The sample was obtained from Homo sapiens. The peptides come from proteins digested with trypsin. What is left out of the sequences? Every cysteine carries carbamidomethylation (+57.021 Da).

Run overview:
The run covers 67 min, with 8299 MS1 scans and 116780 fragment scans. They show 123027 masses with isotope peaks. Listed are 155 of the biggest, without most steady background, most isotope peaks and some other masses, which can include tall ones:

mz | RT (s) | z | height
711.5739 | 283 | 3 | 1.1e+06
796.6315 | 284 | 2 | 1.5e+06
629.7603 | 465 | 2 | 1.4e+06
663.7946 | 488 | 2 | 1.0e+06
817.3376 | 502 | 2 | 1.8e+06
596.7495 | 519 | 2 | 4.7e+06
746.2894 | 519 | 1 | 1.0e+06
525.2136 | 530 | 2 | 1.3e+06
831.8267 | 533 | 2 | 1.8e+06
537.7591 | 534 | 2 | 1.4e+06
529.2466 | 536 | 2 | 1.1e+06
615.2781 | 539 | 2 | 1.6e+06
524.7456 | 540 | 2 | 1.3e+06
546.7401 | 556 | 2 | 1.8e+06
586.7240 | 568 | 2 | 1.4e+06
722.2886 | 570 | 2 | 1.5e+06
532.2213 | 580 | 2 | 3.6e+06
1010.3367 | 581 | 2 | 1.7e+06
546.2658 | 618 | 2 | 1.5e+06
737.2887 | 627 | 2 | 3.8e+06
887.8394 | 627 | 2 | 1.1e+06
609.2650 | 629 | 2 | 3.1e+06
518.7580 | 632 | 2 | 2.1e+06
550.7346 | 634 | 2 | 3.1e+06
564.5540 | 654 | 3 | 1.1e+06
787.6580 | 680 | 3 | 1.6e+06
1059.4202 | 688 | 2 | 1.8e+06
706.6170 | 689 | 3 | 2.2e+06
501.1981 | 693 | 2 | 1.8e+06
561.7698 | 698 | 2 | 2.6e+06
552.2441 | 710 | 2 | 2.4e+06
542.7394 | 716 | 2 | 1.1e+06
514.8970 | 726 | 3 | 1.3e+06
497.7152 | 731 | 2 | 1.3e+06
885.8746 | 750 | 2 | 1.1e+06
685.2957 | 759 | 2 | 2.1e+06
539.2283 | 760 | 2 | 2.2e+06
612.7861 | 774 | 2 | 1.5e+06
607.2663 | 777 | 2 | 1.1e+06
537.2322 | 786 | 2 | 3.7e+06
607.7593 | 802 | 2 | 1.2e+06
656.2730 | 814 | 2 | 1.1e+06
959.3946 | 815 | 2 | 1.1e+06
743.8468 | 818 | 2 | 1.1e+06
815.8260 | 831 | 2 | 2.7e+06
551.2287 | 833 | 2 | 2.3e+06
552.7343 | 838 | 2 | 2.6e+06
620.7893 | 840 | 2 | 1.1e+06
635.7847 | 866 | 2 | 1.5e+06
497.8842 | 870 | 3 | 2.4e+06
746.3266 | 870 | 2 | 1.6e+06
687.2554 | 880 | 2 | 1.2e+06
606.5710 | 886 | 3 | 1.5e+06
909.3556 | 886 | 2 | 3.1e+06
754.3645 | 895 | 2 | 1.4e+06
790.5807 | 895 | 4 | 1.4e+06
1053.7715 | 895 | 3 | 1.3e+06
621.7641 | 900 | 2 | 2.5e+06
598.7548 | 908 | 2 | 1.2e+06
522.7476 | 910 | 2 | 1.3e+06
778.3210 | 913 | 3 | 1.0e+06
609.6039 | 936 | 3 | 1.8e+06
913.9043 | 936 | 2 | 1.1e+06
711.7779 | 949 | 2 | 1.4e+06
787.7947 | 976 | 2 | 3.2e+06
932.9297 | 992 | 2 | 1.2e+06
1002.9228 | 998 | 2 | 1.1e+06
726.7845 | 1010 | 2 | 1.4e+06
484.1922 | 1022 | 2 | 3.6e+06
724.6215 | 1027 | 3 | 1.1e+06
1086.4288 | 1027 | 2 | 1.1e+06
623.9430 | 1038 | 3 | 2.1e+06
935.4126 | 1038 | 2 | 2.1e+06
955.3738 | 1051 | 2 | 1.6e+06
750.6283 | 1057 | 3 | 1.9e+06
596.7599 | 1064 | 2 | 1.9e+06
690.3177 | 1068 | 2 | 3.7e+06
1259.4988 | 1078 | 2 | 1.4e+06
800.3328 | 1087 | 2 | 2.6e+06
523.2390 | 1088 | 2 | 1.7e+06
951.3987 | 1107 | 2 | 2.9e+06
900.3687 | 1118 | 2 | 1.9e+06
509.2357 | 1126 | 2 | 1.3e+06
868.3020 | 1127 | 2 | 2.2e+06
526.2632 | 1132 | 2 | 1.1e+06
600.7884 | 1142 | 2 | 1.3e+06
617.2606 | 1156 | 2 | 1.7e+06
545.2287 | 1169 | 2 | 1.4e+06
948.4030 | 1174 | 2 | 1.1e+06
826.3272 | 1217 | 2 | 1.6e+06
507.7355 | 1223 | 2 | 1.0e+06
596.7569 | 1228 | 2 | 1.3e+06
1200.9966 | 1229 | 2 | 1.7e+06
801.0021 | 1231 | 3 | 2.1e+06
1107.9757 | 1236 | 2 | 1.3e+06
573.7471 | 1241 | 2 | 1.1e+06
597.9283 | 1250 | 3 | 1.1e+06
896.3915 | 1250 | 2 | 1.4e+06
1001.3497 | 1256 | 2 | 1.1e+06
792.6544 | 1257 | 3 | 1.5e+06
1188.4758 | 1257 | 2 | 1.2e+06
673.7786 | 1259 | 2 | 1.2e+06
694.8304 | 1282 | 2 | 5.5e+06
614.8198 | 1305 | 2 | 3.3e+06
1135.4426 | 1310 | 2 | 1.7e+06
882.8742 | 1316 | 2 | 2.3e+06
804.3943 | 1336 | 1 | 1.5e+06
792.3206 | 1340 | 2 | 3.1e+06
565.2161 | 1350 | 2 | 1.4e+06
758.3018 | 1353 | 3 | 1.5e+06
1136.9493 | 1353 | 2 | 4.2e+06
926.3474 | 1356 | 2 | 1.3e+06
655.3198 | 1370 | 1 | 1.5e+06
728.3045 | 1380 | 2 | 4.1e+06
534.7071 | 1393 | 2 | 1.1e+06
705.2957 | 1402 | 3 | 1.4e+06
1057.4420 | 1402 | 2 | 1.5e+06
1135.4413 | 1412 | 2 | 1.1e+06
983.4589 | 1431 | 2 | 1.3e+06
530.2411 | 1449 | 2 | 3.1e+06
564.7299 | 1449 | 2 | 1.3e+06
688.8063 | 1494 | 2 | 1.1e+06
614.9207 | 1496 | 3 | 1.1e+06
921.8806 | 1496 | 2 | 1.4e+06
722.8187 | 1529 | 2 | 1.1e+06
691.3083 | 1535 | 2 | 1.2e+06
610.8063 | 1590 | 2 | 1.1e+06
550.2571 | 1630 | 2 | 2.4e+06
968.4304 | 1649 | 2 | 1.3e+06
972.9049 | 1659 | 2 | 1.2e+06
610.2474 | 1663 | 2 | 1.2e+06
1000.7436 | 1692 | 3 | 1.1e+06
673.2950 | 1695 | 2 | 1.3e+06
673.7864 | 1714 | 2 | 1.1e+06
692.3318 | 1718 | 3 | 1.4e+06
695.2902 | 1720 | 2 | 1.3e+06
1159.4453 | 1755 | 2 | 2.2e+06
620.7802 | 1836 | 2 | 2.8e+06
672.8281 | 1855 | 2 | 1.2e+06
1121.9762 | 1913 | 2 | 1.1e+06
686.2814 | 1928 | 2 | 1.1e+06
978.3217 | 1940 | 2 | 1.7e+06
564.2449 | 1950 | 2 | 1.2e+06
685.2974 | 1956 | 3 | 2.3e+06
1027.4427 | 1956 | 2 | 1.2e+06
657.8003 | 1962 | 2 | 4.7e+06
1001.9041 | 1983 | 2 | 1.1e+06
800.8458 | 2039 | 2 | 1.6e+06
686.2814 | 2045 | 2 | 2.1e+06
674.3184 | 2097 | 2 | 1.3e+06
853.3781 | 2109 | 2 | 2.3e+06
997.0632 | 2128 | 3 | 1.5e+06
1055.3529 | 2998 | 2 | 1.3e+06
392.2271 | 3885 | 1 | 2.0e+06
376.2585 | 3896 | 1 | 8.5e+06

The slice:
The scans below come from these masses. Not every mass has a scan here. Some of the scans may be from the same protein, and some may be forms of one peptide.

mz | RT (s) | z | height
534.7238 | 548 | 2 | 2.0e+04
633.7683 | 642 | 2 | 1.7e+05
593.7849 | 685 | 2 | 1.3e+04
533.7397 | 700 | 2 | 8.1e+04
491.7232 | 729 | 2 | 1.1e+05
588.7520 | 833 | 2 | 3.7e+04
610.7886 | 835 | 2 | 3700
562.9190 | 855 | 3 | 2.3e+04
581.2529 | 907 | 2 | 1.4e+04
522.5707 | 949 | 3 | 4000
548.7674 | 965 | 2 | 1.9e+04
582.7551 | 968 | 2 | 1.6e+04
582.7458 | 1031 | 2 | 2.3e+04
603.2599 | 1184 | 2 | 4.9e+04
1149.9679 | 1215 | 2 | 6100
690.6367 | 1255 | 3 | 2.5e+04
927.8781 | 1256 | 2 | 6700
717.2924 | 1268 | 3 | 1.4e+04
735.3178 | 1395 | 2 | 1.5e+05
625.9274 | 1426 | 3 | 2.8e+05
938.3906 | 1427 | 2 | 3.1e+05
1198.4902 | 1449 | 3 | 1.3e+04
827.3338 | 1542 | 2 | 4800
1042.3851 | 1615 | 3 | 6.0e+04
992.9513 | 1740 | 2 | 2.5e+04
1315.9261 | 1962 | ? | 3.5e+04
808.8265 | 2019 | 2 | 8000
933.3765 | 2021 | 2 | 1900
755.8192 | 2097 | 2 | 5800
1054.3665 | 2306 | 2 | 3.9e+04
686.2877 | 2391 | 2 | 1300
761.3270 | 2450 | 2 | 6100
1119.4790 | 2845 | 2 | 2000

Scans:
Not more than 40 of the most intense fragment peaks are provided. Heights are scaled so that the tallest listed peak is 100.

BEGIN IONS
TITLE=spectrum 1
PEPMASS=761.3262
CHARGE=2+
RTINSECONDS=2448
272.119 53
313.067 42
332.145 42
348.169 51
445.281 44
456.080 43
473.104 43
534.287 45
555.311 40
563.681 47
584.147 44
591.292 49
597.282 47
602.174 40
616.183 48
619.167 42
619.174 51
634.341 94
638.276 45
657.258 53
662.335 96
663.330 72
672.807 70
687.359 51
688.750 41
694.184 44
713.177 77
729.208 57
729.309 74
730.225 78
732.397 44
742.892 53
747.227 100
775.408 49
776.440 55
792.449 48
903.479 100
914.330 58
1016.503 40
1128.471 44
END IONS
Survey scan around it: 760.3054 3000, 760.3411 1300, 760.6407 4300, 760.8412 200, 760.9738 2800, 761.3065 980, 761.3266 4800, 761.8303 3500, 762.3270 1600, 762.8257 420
Rank 1: LFMAQALQEY[Phospho]NN (0.90)
From: Eukaryotic translation initiation factor 3 subunit H (EIF3H, O15372)
Peak identities:
ion	m/z
y3-NH3	473.104
b5	591.292
y4	619.174
b6	662.335
y5	747.227
b7	775.408
b8	903.479
y7-NH3	914.330

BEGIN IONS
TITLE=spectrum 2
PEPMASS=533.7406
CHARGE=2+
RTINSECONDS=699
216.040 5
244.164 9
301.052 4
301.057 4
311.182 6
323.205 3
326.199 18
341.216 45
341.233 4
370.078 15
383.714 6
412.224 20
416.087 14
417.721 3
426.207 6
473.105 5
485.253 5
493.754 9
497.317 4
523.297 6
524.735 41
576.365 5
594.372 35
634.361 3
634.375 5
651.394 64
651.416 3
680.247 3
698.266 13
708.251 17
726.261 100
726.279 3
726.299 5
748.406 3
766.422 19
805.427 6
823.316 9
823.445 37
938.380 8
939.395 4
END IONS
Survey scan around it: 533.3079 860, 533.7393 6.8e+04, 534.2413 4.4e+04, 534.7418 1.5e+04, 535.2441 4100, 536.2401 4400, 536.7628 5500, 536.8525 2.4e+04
Rank 1: Y[Phospho]GDGPRPPK (0.99)
From: ATP-dependent RNA helicase A (DHX9, Q08211)
Peak identities:
ion	m/z
a1	216.040
y2	244.164
b2	301.057
internal-GPR	311.182
y3-H2O	323.205
y6++	326.199
y3	341.216
y7++	383.714
y8++	412.224
b3	416.087
internal-DGPR	426.207
b4	473.105
y4	497.317
parent-H2O++	524.735
y5	594.372
y6-NH3	634.361
y6	651.394
a6	698.266
b6-H2O	708.251
b6	726.261
y7-H2O	748.406
y7	766.422
y8-H2O	805.427
b7	823.316
y8	823.445

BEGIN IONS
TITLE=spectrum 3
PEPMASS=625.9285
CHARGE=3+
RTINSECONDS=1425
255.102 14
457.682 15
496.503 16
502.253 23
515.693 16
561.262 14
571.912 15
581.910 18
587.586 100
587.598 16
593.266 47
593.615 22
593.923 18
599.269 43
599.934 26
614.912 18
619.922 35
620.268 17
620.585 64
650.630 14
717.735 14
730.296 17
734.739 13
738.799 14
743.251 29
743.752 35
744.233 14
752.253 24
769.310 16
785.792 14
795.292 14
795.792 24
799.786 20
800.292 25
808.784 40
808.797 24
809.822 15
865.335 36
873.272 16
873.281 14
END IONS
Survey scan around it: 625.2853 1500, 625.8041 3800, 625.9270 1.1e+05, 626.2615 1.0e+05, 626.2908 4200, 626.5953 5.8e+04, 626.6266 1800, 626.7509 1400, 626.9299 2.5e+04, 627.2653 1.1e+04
Rank 1: DRENY[Phospho]DRGY[Phospho]SSLLK (0.80)
From: Probable ATP-dependent RNA helicase DDX5 (DDX5, P17844), if the peptide is right
Peak identities:
ion	m/z
y8++	502.253
y13+++	587.586
parent-H3PO4+++	593.266
parent-H2O+++	619.922
b11-H2O++	743.251
b11-H2O++ M+1	743.752
b11++	752.253
b12-H2O++	799.786
b12-H2O++ M+1	800.292
b12++	808.797
b13++	865.335
b6	873.281

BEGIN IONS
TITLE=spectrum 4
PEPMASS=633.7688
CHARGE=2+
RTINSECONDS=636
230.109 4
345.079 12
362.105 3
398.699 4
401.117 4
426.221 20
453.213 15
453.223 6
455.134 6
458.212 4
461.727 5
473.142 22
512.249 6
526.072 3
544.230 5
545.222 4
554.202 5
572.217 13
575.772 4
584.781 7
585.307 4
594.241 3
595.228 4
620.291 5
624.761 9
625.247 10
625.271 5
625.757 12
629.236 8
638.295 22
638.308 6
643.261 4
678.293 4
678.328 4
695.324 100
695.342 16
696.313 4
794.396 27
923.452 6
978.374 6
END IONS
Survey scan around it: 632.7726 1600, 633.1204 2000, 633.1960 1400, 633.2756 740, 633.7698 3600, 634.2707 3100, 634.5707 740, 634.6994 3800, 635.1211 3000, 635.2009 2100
Rank 1: Y[Phospho]TQVGPDHNR (0.99)
From: ATP-dependent RNA helicase A (DHX9, Q08211)
Peak identities:
ion	m/z
b2	345.079
y3	426.221
y8-NH3++	453.213
b3-H2O	455.134
y8++	461.727
b3	473.142
y9++	512.249
b4-H2O	554.202
b4	572.217
parent-H3PO4++	584.781
y5-H2O	620.291
parent-H2O++	624.761
parent-NH3++	625.247
b5	629.236
y5	638.295
y6-NH3	678.293
y6	695.324
y7	794.396
b8	978.374

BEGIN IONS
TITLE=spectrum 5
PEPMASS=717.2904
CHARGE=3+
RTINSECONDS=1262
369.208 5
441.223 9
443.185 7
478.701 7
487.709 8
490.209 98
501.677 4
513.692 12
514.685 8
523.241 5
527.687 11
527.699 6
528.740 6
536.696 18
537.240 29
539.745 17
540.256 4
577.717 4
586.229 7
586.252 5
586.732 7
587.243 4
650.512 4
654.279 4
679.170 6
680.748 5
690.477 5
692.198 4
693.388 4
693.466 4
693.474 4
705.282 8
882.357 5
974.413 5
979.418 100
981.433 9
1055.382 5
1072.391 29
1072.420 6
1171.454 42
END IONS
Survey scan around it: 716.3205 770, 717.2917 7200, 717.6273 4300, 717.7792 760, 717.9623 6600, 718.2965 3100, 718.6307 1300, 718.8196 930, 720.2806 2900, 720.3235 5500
Rank 1: RSS[Phospho]QPS[Phospho]PTAVPASDS[Phospho]PPTK (0.35) or RS[Phospho]SQPS[Phospho]PTAVPASDS[Phospho]PPTK (0.30) or RSS[Phospho]QPS[Phospho]PTAVPAS[Phospho]DSPPTK (0.05) or RS[Phospho]SQPS[Phospho]PTAVPAS[Phospho]DSPPTK (0.05)
Positional isomers that this scan does not fully resolve.
From: MAP7 domain-containing protein 1 (MAP7D1, Q3KQU3), if the peptide is right
Peak identities, taking the likeliest candidate:
ion	m/z
b4-H3PO4	441.223
b9-H3PO4++	487.709
y9++	490.209
b9-H2O++	527.687
b9++	536.696
b10-H3PO4++	537.240
y10++	539.745
b10-NH3++	577.717
b10++	586.229
b10++ M+1	586.732
b6-H3PO4	705.282
y8	882.357
b9-H3PO4	974.413
y9	979.418
b9	1072.391
b10	1171.454

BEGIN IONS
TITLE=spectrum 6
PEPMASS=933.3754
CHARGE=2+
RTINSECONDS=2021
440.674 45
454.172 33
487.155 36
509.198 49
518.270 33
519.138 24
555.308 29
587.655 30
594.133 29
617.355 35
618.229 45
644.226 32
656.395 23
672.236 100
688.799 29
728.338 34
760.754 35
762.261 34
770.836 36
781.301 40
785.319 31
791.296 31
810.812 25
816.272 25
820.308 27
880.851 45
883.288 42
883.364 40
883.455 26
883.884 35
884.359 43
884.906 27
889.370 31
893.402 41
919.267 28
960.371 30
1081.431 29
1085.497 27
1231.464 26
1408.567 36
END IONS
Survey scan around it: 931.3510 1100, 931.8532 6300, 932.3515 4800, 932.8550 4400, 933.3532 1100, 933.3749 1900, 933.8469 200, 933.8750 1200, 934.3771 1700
Rank 1: DLY[Phospho]EAIDSEGHSYMR (0.50) or DLYEAIDSEGHS[Phospho]YMR (0.05)
Positional isomers that this scan does not fully resolve.
From: Small integral membrane protein 8 (SMIM8, Q96KF7), if the peptide is right
Peak identities, taking the likeliest candidate:
ion	m/z
b5	672.236
y12-H2O++	688.799
b6	785.319
y13-NH3++	810.812
y9	1081.431

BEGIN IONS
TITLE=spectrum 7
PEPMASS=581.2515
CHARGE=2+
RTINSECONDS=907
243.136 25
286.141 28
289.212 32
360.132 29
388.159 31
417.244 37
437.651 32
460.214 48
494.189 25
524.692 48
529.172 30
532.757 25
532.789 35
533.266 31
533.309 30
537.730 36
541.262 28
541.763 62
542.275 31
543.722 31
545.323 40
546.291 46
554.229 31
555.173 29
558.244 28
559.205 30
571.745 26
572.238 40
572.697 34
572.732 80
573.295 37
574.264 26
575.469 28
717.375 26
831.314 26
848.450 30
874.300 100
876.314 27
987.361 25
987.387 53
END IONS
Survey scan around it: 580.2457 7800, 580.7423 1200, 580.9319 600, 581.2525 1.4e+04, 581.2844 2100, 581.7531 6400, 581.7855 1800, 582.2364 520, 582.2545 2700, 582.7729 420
Rank 1: SRY[Phospho]EEELR (0.80) or S[Phospho]RYEEELR (0.10)
Positional isomers that this scan does not fully resolve.
From: Nuclear receptor corepressor 1 (NCOR1, O75376)
Peak identities, taking the likeliest candidate:
ion	m/z
y3	417.244
b6++	437.651
b7++	494.189
y7++	537.730
y4	546.291
parent-H2O++	572.238
parent-NH3++	572.732
b6	874.300
b7	987.387

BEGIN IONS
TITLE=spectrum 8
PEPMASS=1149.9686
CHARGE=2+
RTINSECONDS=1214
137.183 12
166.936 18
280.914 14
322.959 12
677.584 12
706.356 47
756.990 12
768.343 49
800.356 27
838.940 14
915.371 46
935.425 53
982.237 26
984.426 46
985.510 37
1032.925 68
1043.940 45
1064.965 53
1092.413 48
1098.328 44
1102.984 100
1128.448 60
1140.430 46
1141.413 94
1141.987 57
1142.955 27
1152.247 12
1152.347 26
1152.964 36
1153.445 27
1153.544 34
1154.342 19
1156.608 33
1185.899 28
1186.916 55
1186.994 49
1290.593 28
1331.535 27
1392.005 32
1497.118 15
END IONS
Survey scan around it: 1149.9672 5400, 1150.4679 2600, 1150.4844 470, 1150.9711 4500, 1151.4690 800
Rank 1: SEDPPGQEAGSEEEGSSAS[Phospho]GLAK (0.40) or SEDPPGQEAGSEEEGSS[Phospho]ASGLAK (0.10) or SEDPPGQEAGSEEEGS[Phospho]SASGLAK (0.10)
Positional isomers that this scan does not fully resolve.
From: Clustered mitochondria protein homolog (CLUH, O75153), if the peptide is right
Peak identities, taking the likeliest candidate:
ion	m/z
y8	800.356
y20-H3PO4++	935.425
y20++	984.426
y21-H2O++	1032.925
y14-H3PO4	1290.593
y13	1331.535

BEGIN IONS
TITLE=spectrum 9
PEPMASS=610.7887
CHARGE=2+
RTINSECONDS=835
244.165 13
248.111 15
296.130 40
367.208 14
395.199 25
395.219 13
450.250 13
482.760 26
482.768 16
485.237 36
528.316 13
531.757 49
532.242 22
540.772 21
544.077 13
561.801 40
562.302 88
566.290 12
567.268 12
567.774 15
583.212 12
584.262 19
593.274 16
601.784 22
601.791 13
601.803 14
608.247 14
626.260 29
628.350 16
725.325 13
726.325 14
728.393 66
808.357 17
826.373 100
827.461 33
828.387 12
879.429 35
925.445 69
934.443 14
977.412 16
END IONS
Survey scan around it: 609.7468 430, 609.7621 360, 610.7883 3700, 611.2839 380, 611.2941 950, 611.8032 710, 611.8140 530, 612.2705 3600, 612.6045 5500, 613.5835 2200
Rank 1: SAHVTVS[Phospho]GGTPK (0.55) or SAHVTVSGGT[Phospho]PK (0.45)
Positional isomers that this scan does not fully resolve.
From: Nucleolar and spindle-associated protein 1 (NUSAP1, Q9BXS6)
Peak identities, taking the likeliest candidate:
ion	m/z
y2	244.165
b3	296.130
a4	367.208
b4	395.199
y10-H3PO4++	482.768
y10++	531.757
parent-H3PO4++	561.801
y11++	567.268
y11++ M+1	567.774
parent-H2O++	601.784
y6-H2O	608.247
y6	626.260
y7	725.325
y8-H3PO4	728.393
y8-H2O	808.357
y8	826.373
y9-H3PO4	827.461
b10-H3PO4	879.429
y9	925.445
b10	977.412

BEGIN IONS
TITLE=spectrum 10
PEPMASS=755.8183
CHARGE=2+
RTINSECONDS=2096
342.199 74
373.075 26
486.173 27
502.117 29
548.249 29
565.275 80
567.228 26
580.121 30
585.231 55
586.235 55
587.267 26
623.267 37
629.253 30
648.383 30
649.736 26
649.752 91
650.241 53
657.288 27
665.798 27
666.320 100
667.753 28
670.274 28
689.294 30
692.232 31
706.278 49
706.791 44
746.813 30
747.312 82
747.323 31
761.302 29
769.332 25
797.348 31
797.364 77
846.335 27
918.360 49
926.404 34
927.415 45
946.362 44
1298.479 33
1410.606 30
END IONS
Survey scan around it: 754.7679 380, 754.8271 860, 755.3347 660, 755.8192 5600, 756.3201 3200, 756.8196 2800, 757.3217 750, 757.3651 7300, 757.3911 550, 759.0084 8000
Rank 1: VLEY[Phospho]EMTQFDR (0.99)
From: Ankyrin repeat domain-containing protein 50 (ANKRD50, Q9ULJ7)
Peak identities:
ion	m/z
b3	342.199
y4-NH3	548.249
y4	565.275
b4-H2O	567.228
b4	585.231
y9++	649.736
y5	666.320
y10++	706.278
parent-H2O++	746.813
parent-NH3++	747.312
y6	797.364
y7	926.404
b7	946.362
y9	1298.479

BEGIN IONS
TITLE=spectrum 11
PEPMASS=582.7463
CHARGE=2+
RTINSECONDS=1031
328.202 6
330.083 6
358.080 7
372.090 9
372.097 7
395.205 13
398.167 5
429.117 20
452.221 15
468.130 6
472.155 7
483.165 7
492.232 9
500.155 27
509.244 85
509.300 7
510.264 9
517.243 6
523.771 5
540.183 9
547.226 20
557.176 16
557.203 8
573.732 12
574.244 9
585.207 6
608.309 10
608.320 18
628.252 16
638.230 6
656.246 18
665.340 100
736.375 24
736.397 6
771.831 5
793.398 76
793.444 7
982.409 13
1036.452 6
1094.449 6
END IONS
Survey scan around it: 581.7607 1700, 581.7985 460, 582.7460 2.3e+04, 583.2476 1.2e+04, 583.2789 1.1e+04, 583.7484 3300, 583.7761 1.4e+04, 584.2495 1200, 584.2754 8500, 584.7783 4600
Rank 1: AGY[Phospho]GAGVGGGYR (0.99)
From: ATP-dependent RNA helicase A (DHX9, Q08211)
Peak identities:
ion	m/z
internal-GY[Phospho]G	358.080
b3	372.097
y3	395.205
b4	429.117
y4	452.221
b5	500.155
y5	509.244
y11++	547.226
b6	557.176
y6	608.320
a7	628.252
b7-H2O	638.230
b7	656.246
y7	665.340
y8	736.375
y9	793.398

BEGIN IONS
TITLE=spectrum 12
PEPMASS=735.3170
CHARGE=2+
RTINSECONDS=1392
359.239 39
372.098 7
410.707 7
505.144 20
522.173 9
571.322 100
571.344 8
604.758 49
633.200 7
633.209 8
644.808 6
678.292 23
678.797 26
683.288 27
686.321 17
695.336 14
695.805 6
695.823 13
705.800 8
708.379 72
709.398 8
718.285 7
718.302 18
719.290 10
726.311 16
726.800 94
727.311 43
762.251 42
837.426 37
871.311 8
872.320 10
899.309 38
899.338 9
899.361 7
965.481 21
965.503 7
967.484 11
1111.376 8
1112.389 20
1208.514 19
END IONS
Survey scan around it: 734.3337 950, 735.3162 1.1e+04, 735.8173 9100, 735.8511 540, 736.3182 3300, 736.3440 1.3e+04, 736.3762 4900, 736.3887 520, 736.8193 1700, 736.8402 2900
Rank 1: NFY[Phospho]QEHPDLAR (0.99)
From: Probable ATP-dependent RNA helicase DDX5 (DDX5, P17844)
Peak identities:
ion	m/z
y3	359.239
internal-Y[Phospho]Q	372.098
y7-NH3++	410.707
b3	505.144
y5	571.322
y9++	604.758
b4	633.209
y10++	678.292
y10++ M+1	678.797
parent-H3PO4++	686.321
y6	708.379
parent-H2O++	726.311
parent-NH3++	726.800
b5	762.251
y7	837.426
a6	871.311
b6	899.309
y8	965.481
b8	1111.376
y9	1208.514

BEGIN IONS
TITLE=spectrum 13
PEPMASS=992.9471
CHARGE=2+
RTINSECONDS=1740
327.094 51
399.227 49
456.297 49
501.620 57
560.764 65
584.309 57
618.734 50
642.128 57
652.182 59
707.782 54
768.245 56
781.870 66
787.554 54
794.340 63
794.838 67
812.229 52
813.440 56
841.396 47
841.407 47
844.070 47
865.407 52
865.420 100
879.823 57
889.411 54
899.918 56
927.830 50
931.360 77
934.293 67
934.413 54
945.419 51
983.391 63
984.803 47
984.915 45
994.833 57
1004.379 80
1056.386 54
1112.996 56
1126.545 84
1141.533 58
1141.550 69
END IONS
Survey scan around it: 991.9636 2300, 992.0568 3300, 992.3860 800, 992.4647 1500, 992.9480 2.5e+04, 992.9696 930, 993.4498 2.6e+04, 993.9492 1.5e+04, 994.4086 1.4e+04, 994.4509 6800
Rank 1: GEVIT[Phospho]TYCPANNEPIAR (0.40) or GEVITTY[Phospho]CPANNEPIAR (0.30) or GEVITT[Phospho]YCPANNEPIAR (0.20)
Positional isomers that this scan does not fully resolve.
From: Alpha-aminoadipic semialdehyde dehydrogenase (ALDH7A1, P49419)
Peak identities, taking the likeliest candidate:
ion	m/z
b4	399.227
y4	456.297
y15++	899.918
b8	1004.379
y10	1141.550

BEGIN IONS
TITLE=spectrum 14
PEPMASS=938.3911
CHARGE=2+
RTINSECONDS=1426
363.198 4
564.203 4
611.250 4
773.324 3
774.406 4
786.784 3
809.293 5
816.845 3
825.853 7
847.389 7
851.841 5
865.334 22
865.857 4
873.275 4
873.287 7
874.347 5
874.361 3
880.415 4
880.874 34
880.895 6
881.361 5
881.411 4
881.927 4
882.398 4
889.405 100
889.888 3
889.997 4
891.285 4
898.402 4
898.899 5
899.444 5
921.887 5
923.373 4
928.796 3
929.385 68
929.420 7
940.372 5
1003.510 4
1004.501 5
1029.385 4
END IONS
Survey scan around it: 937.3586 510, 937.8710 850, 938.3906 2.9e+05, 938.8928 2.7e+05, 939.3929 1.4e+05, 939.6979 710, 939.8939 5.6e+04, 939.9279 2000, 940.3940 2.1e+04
Rank 1: DRENY[Phospho]DRGY[Phospho]SSLLK (0.65) or DRENY[Phospho]DRGYSS[Phospho]LLK (0.10) or DRENY[Phospho]DRGYS[Phospho]SLLK (0.10)
Positional isomers that this scan does not fully resolve.
From: Probable ATP-dependent RNA helicase DDX5 (DDX5, P17844)
Peak identities, taking the likeliest candidate:
ion	m/z
y7	847.389
b13++	865.334
b6	873.275
y13++	880.874
parent-H3PO4++	889.405
parent-H2O++	929.385
y8	1003.510
b7	1029.385

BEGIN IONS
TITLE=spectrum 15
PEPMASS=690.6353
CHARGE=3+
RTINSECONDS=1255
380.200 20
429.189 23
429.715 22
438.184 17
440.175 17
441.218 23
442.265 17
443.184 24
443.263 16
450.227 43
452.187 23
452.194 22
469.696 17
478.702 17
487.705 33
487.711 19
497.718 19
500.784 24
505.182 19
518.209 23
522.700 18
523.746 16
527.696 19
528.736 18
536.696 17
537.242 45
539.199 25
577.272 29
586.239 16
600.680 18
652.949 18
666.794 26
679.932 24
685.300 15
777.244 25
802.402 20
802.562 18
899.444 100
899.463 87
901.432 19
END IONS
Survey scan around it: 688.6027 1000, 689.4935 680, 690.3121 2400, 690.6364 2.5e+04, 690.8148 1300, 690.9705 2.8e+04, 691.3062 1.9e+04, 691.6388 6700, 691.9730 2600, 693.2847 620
Rank 1: RS[Phospho]SQPS[Phospho]PTAVPASDSPPTK (0.40) or RSS[Phospho]QPS[Phospho]PTAVPASDSPPTK (0.30) or RS[Phospho]SQPSPT[Phospho]AVPASDSPPTK (0.05) or RSS[Phospho]QPSPT[Phospho]AVPASDSPPTK (0.05)
Positional isomers that this scan does not fully resolve.
From: MAP7 domain-containing protein 1 (MAP7D1, Q3KQU3)
Peak identities, taking the likeliest candidate:
ion	m/z
b4-H3PO4	441.218
y4	442.265
y9++	450.227
b8-H3PO4++	452.187
b9-H3PO4++	487.711
b9-H2O++	527.696
b9++	536.696
b10-H3PO4++	537.242
b4	539.199
b10++	586.239
y8	802.402
y9	899.444

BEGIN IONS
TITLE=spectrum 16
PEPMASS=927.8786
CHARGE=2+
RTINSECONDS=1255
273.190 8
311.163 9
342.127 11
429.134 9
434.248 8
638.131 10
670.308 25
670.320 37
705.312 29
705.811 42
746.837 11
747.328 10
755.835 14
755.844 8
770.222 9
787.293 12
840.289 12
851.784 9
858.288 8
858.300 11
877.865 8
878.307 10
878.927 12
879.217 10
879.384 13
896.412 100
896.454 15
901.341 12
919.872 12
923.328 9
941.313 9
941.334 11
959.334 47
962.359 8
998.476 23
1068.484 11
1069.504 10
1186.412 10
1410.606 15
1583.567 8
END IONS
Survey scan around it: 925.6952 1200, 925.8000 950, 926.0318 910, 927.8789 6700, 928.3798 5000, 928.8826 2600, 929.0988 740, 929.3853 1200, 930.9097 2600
Rank 1: Y[Phospho]TTPEDATPEPGEDPR (0.90)
From: Guanine nucleotide-binding protein G(s) subunit alpha isoforms short (GNAS, P63092)
Peak identities:
ion	m/z
internal-PED	342.127
y6	670.320
y13++	705.312
y13++ M+1	705.811
y14-H2O++	746.837
y14-NH3++	747.328
y14++	755.835
b7-H2O	840.289
b7	858.288
y8-NH3	879.384
y8	896.412
b8-H2O	941.334
b8	959.334
y10	1068.484
b14	1583.567

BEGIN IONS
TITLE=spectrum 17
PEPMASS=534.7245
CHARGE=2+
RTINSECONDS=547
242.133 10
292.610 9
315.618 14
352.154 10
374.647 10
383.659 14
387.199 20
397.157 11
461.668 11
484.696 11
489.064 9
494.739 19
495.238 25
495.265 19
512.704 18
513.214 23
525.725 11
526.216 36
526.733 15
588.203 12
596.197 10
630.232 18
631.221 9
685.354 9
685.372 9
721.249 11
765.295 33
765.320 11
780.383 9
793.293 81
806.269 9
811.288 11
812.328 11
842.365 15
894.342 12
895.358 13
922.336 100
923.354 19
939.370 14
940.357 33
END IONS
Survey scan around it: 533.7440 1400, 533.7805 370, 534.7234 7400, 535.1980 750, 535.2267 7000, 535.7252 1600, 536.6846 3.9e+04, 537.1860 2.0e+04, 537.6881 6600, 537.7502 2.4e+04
Rank 1: TREY[Phospho]YEK (0.90)
From: Nuclear receptor corepressor 1 (NCOR1, O75376)
Peak identities:
ion	m/z
b4++	315.618
b3	387.199
b5++	397.157
b6++	461.668
parent-H2O++	525.725
parent-NH3++	526.216
b4	630.232
a5	765.295
b5	793.293
y5	811.288
a6	894.342
b6	922.336

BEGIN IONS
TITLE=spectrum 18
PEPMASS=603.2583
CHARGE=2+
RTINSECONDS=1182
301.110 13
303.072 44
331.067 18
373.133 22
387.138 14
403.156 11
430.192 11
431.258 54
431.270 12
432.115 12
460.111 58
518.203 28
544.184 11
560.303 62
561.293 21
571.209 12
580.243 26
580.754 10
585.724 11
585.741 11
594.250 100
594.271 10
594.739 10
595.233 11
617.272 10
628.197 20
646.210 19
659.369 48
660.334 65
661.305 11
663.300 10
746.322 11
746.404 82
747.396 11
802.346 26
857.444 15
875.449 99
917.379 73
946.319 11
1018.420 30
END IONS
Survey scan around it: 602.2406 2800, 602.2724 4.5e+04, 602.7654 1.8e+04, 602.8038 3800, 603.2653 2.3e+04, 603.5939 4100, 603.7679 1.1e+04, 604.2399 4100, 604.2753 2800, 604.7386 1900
Rank 1: SY[Phospho]ESVEGNIK (0.99)
From: Nuclear receptor corepressor 1 (NCOR1, O75376)
Peak identities:
ion	m/z
a2	303.072
b2	331.067
y4	431.258
a3	432.115
b3	460.111
y5	560.303
parent-H2O++	594.250
parent-NH3++	594.739
b5-H2O	628.197
b5	646.210
y6	659.369
y7	746.404
y8-H2O	857.444
y8	875.449
b8	946.319

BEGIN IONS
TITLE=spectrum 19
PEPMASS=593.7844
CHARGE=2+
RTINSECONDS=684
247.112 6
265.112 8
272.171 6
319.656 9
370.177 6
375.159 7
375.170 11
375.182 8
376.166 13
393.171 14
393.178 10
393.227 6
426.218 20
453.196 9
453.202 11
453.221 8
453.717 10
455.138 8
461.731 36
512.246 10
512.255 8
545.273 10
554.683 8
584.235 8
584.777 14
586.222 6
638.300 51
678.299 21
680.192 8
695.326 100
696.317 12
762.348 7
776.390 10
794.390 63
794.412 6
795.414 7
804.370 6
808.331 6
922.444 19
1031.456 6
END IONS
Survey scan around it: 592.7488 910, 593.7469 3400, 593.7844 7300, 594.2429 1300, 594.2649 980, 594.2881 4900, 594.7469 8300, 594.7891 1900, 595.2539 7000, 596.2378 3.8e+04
Compared with scan 4, this peptide measures about 79.97 Da lighter. Shared peaks include that scan's y3, y5, y6, y7, y8++ and y9++. Shifted by that mass: that scan's b3 to 393.178.
Rank 1: YTQVGPDHNR (0.99)
From: ATP-dependent RNA helicase A (DHX9, Q08211)
Peak identities:
ion	m/z
b2-H2O	247.112
y5++	319.656
b3-H2O	375.170
b3	393.178
y3	426.218
y8-NH3++	453.221
y8++	461.731
y9++	512.255
parent-H2O++	584.777
y5	638.300
y6-NH3	678.299
y6	695.326
y7-H2O	776.390
y7	794.390
y8	922.444

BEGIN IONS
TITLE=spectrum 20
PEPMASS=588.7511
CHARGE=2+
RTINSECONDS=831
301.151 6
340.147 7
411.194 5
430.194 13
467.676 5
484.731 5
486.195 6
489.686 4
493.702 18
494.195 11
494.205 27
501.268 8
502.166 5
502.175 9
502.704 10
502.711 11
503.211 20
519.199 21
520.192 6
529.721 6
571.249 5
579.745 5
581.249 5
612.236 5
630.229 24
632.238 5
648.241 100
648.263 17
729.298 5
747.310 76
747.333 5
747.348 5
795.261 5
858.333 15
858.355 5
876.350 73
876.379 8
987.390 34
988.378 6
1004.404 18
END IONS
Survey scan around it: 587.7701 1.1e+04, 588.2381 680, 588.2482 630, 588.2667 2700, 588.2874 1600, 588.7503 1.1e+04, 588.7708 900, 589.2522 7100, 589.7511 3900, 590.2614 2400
Rank 1: TAQEVETY[Phospho]R (0.99)
From: Probable ATP-dependent RNA helicase DDX5 (DDX5, P17844)
Peak identities:
ion	m/z
b3	301.151
b4	430.194
y7-H2O++	493.702
y7-NH3++	494.195
y3-NH3	502.166
y7++	502.711
y3	519.199
y8-NH3++	529.721
parent-H2O++	579.745
y4-H2O	630.229
y4	648.241
y5-H2O	729.298
y5	747.310
y6-H2O	858.333
y6	876.350
y7-NH3	987.390
y7	1004.404

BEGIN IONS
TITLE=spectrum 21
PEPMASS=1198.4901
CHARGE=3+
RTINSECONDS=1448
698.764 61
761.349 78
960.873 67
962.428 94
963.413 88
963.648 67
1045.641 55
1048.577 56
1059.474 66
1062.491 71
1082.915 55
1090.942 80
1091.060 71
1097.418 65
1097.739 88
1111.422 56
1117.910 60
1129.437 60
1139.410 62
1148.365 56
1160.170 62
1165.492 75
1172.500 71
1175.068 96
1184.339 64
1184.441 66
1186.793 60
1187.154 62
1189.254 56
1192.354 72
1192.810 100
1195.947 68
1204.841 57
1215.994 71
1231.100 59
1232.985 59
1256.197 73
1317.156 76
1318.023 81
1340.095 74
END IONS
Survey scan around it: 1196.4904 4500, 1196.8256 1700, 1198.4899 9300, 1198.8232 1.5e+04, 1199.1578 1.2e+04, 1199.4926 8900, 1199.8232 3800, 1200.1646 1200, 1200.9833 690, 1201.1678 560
Rank 1: KGNENQDES[Phospho]QTSASSCDETEIQISNQEEAER (0.15) or KGNENQDESQTS[Phospho]ASSCDETEIQISNQEEAER (0.10) or KGNENQDESQTSAS[Phospho]SCDETEIQISNQEEAER (0.10) or KGNENQDESQTSASSCDET[Phospho]EIQISNQEEAER (0.10)
Positional isomers that this scan does not fully resolve.
From: Nucleolar and spindle-associated protein 1 (NUSAP1, Q9BXS6), if the peptide is right
Peak identities, taking the likeliest candidate:
ion	m/z
y6	761.349
y8	962.428
b20++	1139.410
parent-NH3+++	1192.810
b21++	1195.947

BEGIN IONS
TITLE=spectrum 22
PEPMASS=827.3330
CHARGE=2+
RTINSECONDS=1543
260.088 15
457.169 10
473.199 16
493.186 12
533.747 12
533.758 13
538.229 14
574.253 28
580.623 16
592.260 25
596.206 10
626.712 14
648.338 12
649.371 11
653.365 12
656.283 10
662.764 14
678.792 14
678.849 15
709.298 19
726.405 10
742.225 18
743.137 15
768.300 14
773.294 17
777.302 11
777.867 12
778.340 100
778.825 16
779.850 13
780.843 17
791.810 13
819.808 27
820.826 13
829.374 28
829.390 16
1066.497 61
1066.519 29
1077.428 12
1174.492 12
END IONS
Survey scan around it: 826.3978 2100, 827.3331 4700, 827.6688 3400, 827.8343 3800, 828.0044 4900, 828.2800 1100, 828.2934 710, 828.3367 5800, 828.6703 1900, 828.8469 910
Rank 1: AQLS[Phospho]PGIY[Phospho]DDTSAR (0.70) or AQLS[Phospho]PGIYDDTS[Phospho]AR (0.10) or AQLS[Phospho]PGIYDDT[Phospho]SAR (0.05)
Positional isomers that this scan does not fully resolve.
From: Nuclear receptor corepressor 1 (NCOR1, O75376)
Peak identities, taking the likeliest candidate:
ion	m/z
b7-H3PO4	649.371
y12-H3PO4++	678.792
parent-H3PO4++	778.340
y13++	791.810
y9	1077.428
y10	1174.492

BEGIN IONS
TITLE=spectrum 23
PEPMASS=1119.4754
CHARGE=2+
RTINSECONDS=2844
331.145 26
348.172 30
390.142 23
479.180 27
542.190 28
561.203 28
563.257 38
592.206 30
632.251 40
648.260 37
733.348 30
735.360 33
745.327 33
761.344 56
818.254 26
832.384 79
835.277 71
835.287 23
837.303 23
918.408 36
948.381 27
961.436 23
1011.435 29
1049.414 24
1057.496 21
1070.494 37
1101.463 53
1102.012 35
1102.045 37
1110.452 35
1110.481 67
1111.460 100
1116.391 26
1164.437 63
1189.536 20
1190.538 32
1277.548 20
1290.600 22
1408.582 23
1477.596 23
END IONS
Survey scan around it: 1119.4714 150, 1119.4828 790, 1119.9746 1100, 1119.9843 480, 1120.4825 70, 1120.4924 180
Rank 1: QAFDDAIAELDTLNEDSY[Phospho]K (0.98)
From: 14-3-3 protein eta (YWHAH, Q04917)
Peak identities:
ion	m/z
y2	390.142
y4	592.206
b6	648.260
a7	733.348
b7	761.344
y6-NH3	818.254
b8	832.384
y6	835.287
y7	948.381
b9	961.436
y17-NH3++	1011.435
y8	1049.414
b10-NH3	1057.496
parent-H3PO4++	1070.494
parent-H2O++	1110.481
y9	1164.437
b11	1189.536
y10	1277.548
b12	1290.600
y12	1477.596

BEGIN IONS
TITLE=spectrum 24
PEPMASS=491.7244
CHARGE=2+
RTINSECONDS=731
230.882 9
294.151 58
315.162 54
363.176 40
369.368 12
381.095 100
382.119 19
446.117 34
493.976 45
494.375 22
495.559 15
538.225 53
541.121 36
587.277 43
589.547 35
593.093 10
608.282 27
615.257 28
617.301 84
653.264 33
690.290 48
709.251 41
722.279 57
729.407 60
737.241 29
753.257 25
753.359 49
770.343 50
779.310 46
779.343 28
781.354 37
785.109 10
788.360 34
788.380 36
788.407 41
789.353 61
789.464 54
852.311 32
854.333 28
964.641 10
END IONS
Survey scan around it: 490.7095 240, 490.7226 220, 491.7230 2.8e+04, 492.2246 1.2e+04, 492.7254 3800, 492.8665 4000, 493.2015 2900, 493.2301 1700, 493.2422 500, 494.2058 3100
Rank 1: GHVIY[Phospho]EGK (0.90)
From: Nuclear receptor corepressor 1 (NCOR1, O75376) (or a close relative)
Peak identities:
ion	m/z
b3	294.151
y3-H2O	315.162
y6-H2O	770.343
b6	779.310
y6	788.360

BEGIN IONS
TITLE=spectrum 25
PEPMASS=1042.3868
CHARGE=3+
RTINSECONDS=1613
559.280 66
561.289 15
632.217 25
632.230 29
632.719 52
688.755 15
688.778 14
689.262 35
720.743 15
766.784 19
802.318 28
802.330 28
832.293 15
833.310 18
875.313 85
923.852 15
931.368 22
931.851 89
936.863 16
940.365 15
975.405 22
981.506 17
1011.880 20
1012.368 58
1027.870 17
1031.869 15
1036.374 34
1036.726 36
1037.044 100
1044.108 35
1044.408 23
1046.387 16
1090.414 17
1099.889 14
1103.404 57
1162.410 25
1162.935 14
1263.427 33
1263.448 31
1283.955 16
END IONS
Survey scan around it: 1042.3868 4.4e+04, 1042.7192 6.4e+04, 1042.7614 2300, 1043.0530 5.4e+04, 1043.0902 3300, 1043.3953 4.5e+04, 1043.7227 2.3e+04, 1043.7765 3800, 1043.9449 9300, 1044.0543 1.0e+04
Rank 1: DKDDDGGEDDDANCNLICGDEY[Phospho]GPETR (0.90)
From: ATP-dependent RNA helicase A (DHX9, Q08211)
Peak identities:
ion	m/z
y5	559.280
y10++	632.217
y11++	688.755
y6	802.318
y13++	802.330
b8	832.293
b16++	875.313
y7	931.368
b17++	931.851
b18++	1011.880
b19-NH3++	1031.869
parent-H2O+++	1036.374
y8	1046.387
y9	1103.404
b21++	1162.410
y10	1263.427

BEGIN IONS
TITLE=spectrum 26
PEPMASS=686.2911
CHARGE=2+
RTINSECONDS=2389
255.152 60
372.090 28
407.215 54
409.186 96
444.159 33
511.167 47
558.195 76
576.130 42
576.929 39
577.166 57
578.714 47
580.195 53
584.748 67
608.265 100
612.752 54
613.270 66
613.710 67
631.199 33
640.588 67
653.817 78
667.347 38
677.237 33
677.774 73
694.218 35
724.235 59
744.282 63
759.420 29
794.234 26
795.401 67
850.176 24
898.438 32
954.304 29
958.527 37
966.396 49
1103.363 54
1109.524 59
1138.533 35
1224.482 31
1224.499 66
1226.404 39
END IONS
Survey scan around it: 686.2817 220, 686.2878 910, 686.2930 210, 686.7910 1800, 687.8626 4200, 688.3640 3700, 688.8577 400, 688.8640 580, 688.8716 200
Rank 1: FGEY[Phospho]QFLMEK (0.90)
From: TRAF-interacting protein with FHA domain-containing protein A (TIFA, Q96CG3)
Peak identities:
ion	m/z
b4	577.166
y9++	612.752
y5	667.347
parent-NH3++	677.774
y6	795.401
y9	1224.499

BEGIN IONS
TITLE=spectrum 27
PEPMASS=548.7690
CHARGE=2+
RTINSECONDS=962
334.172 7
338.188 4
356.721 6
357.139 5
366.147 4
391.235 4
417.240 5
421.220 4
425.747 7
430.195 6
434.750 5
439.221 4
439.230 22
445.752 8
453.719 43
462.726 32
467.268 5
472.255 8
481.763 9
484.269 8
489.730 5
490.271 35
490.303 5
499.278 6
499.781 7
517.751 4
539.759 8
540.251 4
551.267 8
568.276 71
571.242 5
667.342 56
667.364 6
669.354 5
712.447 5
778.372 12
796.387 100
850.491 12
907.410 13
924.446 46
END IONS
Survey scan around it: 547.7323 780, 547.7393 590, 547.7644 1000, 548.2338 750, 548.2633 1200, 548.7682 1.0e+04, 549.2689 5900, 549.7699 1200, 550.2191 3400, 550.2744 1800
Against scan 20, the neutral mass is about 79.96 Da lighter. Recurring here: scan 20's b4. Moved by the same mass: scan 20's y3 to 439.230, y4 to 568.276, y5 to 667.342, y6 to 796.387, y7 to 924.446.
Rank 1: TAQEVETYR (0.99)
From: Probable ATP-dependent RNA helicase DDX5 (DDX5, P17844)
Peak identities:
ion	m/z
y5++	334.172
y2	338.188
y3-H2O	421.220
b4	430.195
y3	439.230
y7-H2O++	453.719
y7++	462.726
y8-NH3++	489.730
parent-H2O++	539.759
parent-NH3++	540.251
y4	568.276
y5	667.342
y6-H2O	778.372
y6	796.387
y7-NH3	907.410
y7	924.446

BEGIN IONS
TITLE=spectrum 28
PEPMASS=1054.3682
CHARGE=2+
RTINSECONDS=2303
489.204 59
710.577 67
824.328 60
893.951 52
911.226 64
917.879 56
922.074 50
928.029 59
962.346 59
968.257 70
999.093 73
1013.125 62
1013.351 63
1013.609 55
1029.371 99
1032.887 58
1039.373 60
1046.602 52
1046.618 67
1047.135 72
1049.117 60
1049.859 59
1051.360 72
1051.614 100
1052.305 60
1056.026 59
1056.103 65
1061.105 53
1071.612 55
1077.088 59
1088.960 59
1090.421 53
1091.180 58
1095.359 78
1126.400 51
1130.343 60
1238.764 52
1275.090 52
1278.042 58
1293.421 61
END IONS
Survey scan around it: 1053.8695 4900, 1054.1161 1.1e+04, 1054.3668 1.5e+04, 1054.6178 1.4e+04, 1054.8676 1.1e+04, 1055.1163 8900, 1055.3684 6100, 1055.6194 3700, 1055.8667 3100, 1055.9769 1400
Rank 1: unassigned

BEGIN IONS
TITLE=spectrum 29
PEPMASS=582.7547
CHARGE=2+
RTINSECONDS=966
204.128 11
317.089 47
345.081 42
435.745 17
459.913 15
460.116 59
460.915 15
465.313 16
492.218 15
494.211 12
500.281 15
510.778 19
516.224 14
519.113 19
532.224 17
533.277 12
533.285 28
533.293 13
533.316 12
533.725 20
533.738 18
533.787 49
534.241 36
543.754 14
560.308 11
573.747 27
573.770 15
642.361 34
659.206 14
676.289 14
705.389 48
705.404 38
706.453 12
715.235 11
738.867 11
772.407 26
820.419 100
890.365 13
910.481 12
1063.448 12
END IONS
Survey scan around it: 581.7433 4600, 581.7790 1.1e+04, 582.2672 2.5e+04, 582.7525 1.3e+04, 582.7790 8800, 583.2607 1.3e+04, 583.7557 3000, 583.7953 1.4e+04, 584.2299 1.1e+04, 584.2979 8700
Rank 1: TY[Phospho]DPEGFKK (0.90)
From: Diphosphoinositol polyphosphate phosphohydrolase 3-alpha (NUDT10, Q8NFP7) (or a close relative)
Peak identities:
ion	m/z
a2	317.089
b2	345.081
b3	460.116
y8++	532.224
parent-H2O++	573.747
y6	705.389
y7	820.419
y8	1063.448

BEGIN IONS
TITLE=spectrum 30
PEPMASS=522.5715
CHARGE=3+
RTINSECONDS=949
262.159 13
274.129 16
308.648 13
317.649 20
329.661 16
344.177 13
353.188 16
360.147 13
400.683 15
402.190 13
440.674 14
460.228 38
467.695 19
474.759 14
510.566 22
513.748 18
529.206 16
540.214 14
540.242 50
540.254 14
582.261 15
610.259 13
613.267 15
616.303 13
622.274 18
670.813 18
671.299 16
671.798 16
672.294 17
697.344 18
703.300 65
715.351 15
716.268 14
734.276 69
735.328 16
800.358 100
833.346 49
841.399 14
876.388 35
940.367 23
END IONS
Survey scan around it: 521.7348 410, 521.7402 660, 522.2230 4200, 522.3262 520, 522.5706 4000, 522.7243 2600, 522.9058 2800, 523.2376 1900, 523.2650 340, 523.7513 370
Rank 1: PQPHSSVVY[Phospho]SEAGK (0.55)
From: Nuclear receptor corepressor 1 (NCOR1, O75376), if the peptide is right
Peak identities:
ion	m/z
b6-H2O++	308.648
b6++	317.649
b4	460.228
internal-SVVY[Phospho]	529.206
y11-H2O++	613.267
y11++	622.274
b7-H2O	715.351
y6-H2O	716.268
y6	734.276
y7	833.346

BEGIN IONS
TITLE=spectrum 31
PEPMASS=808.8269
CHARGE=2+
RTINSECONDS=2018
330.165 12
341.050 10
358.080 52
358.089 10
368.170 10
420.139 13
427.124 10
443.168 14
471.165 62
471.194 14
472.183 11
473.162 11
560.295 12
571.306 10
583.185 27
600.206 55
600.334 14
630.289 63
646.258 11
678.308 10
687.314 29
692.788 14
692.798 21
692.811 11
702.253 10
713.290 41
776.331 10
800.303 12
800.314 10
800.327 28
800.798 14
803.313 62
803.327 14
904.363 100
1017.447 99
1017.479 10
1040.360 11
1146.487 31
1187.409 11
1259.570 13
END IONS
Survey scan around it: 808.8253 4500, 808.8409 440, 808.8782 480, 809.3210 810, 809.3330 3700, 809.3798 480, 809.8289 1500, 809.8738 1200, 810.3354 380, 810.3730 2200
Rank 1: Y[Phospho]NLELTY[Phospho]EHFK (0.99)
From: tRNA (guanine(37)-N(1))-methyltransferase (TRMT5, Q32P41)
Peak identities:
ion	m/z
b2-NH3	341.050
b2	358.080
a3	443.168
b3	471.165
b4-NH3	583.185
b4	600.206
y9++	630.289
y10-H2O++	678.308
y10++	687.314
b5	713.290
parent-NH3++	800.314
y5	803.313
y6	904.363
y7	1017.447
y8	1146.487
y9	1259.570

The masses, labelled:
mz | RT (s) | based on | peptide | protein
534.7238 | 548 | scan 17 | TREY[Phospho]YEK | NCOR1
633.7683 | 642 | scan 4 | Y[Phospho]TQVGPDHNR | DHX9
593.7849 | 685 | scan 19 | YTQVGPDHNR | DHX9
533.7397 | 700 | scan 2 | Y[Phospho]GDGPRPPK | DHX9
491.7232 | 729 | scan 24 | GHVIY[Phospho]EGK | NCOR1 (or a close relative)
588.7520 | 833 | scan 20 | TAQEVETY[Phospho]R | DDX5
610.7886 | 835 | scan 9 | SAHVTVS[Phospho]GGTPK (site uncertain) | NUSAP1
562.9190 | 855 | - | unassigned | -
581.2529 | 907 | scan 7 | SRY[Phospho]EEELR (site uncertain) | NCOR1
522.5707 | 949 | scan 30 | PQPHSSVVY[Phospho]SEAGK (uncertain) | NCOR1, if the peptide is right
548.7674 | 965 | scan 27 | TAQEVETYR | DDX5
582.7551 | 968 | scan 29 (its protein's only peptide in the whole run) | TY[Phospho]DPEGFKK | NUDT10 (or a close relative) (rests on one peptide)
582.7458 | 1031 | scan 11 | AGY[Phospho]GAGVGGGYR | DHX9
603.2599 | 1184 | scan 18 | SY[Phospho]ESVEGNIK | NCOR1
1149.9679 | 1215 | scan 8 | SEDPPGQEAGSEEEGSSAS[Phospho]GLAK (only a guess) | CLUH, if the peptide is right
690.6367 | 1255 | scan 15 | RS[Phospho]SQPS[Phospho]PTAVPASDSPPTK (site uncertain) | MAP7D1
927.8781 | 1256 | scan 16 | Y[Phospho]TTPEDATPEPGEDPR | GNAS
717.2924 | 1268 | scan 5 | RSS[Phospho]QPS[Phospho]PTAVPASDS[Phospho]PPTK (only a guess) | MAP7D1, if the peptide is right
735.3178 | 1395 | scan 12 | NFY[Phospho]QEHPDLAR | DDX5
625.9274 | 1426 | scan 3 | DRENY[Phospho]DRGY[Phospho]SSLLK (uncertain) | DDX5, if the peptide is right
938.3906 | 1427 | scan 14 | DRENY[Phospho]DRGY[Phospho]SSLLK (site uncertain) | DDX5
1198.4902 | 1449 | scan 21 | KGNENQDES[Phospho]QTSASSCDETEIQISNQEEAER (only a guess) | NUSAP1, if the peptide is right
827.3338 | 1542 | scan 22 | AQLS[Phospho]PGIY[Phospho]DDTSAR (site uncertain) | NCOR1
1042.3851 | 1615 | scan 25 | DKDDDGGEDDDANCNLICGDEY[Phospho]GPETR | DHX9
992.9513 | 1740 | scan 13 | GEVIT[Phospho]TYCPANNEPIAR (site uncertain) | ALDH7A1
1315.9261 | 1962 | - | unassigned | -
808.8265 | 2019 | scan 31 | Y[Phospho]NLELTY[Phospho]EHFK | TRMT5
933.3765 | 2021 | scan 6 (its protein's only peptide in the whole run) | DLY[Phospho]EAIDSEGHSYMR (uncertain) | SMIM8, if the peptide is right (rests on one peptide)
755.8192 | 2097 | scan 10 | VLEY[Phospho]EMTQFDR | ANKRD50
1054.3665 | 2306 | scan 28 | unassigned | -
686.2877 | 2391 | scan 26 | FGEY[Phospho]QFLMEK | TIFA
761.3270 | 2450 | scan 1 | LFMAQALQEY[Phospho]NN | EIF3H
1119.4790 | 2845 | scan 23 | QAFDDAIAELDTLNEDSY[Phospho]K | YWHAH

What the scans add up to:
- Scans 2, 4, 11, 19 and 25: 4 peptides of ATP-dependent RNA helicase A (DHX9, Q08211). These scans cover residues 200-209, 595-621, 1155-1163 and 1208-1219 of its 1270 residues.
- Scans 7, 17, 18, 22 and 24: 5 peptides of Nuclear receptor corepressor 1 (NCOR1, O75376). These scans cover residues 338-344, 1208-1215, 1246-1255, 1469-1482 and 1913-1920 of its 2440 residues. 1 of the peptides could also come from a close relative. Scan 30 may belong here too.
- Scans 12, 14, 20 and 27: 3 peptides of Probable ATP-dependent RNA helicase DDX5 (DDX5, P17844). These scans cover residues 57-67, 69-77 and 510-523 of its 614 residues. Scan 3 may belong here too.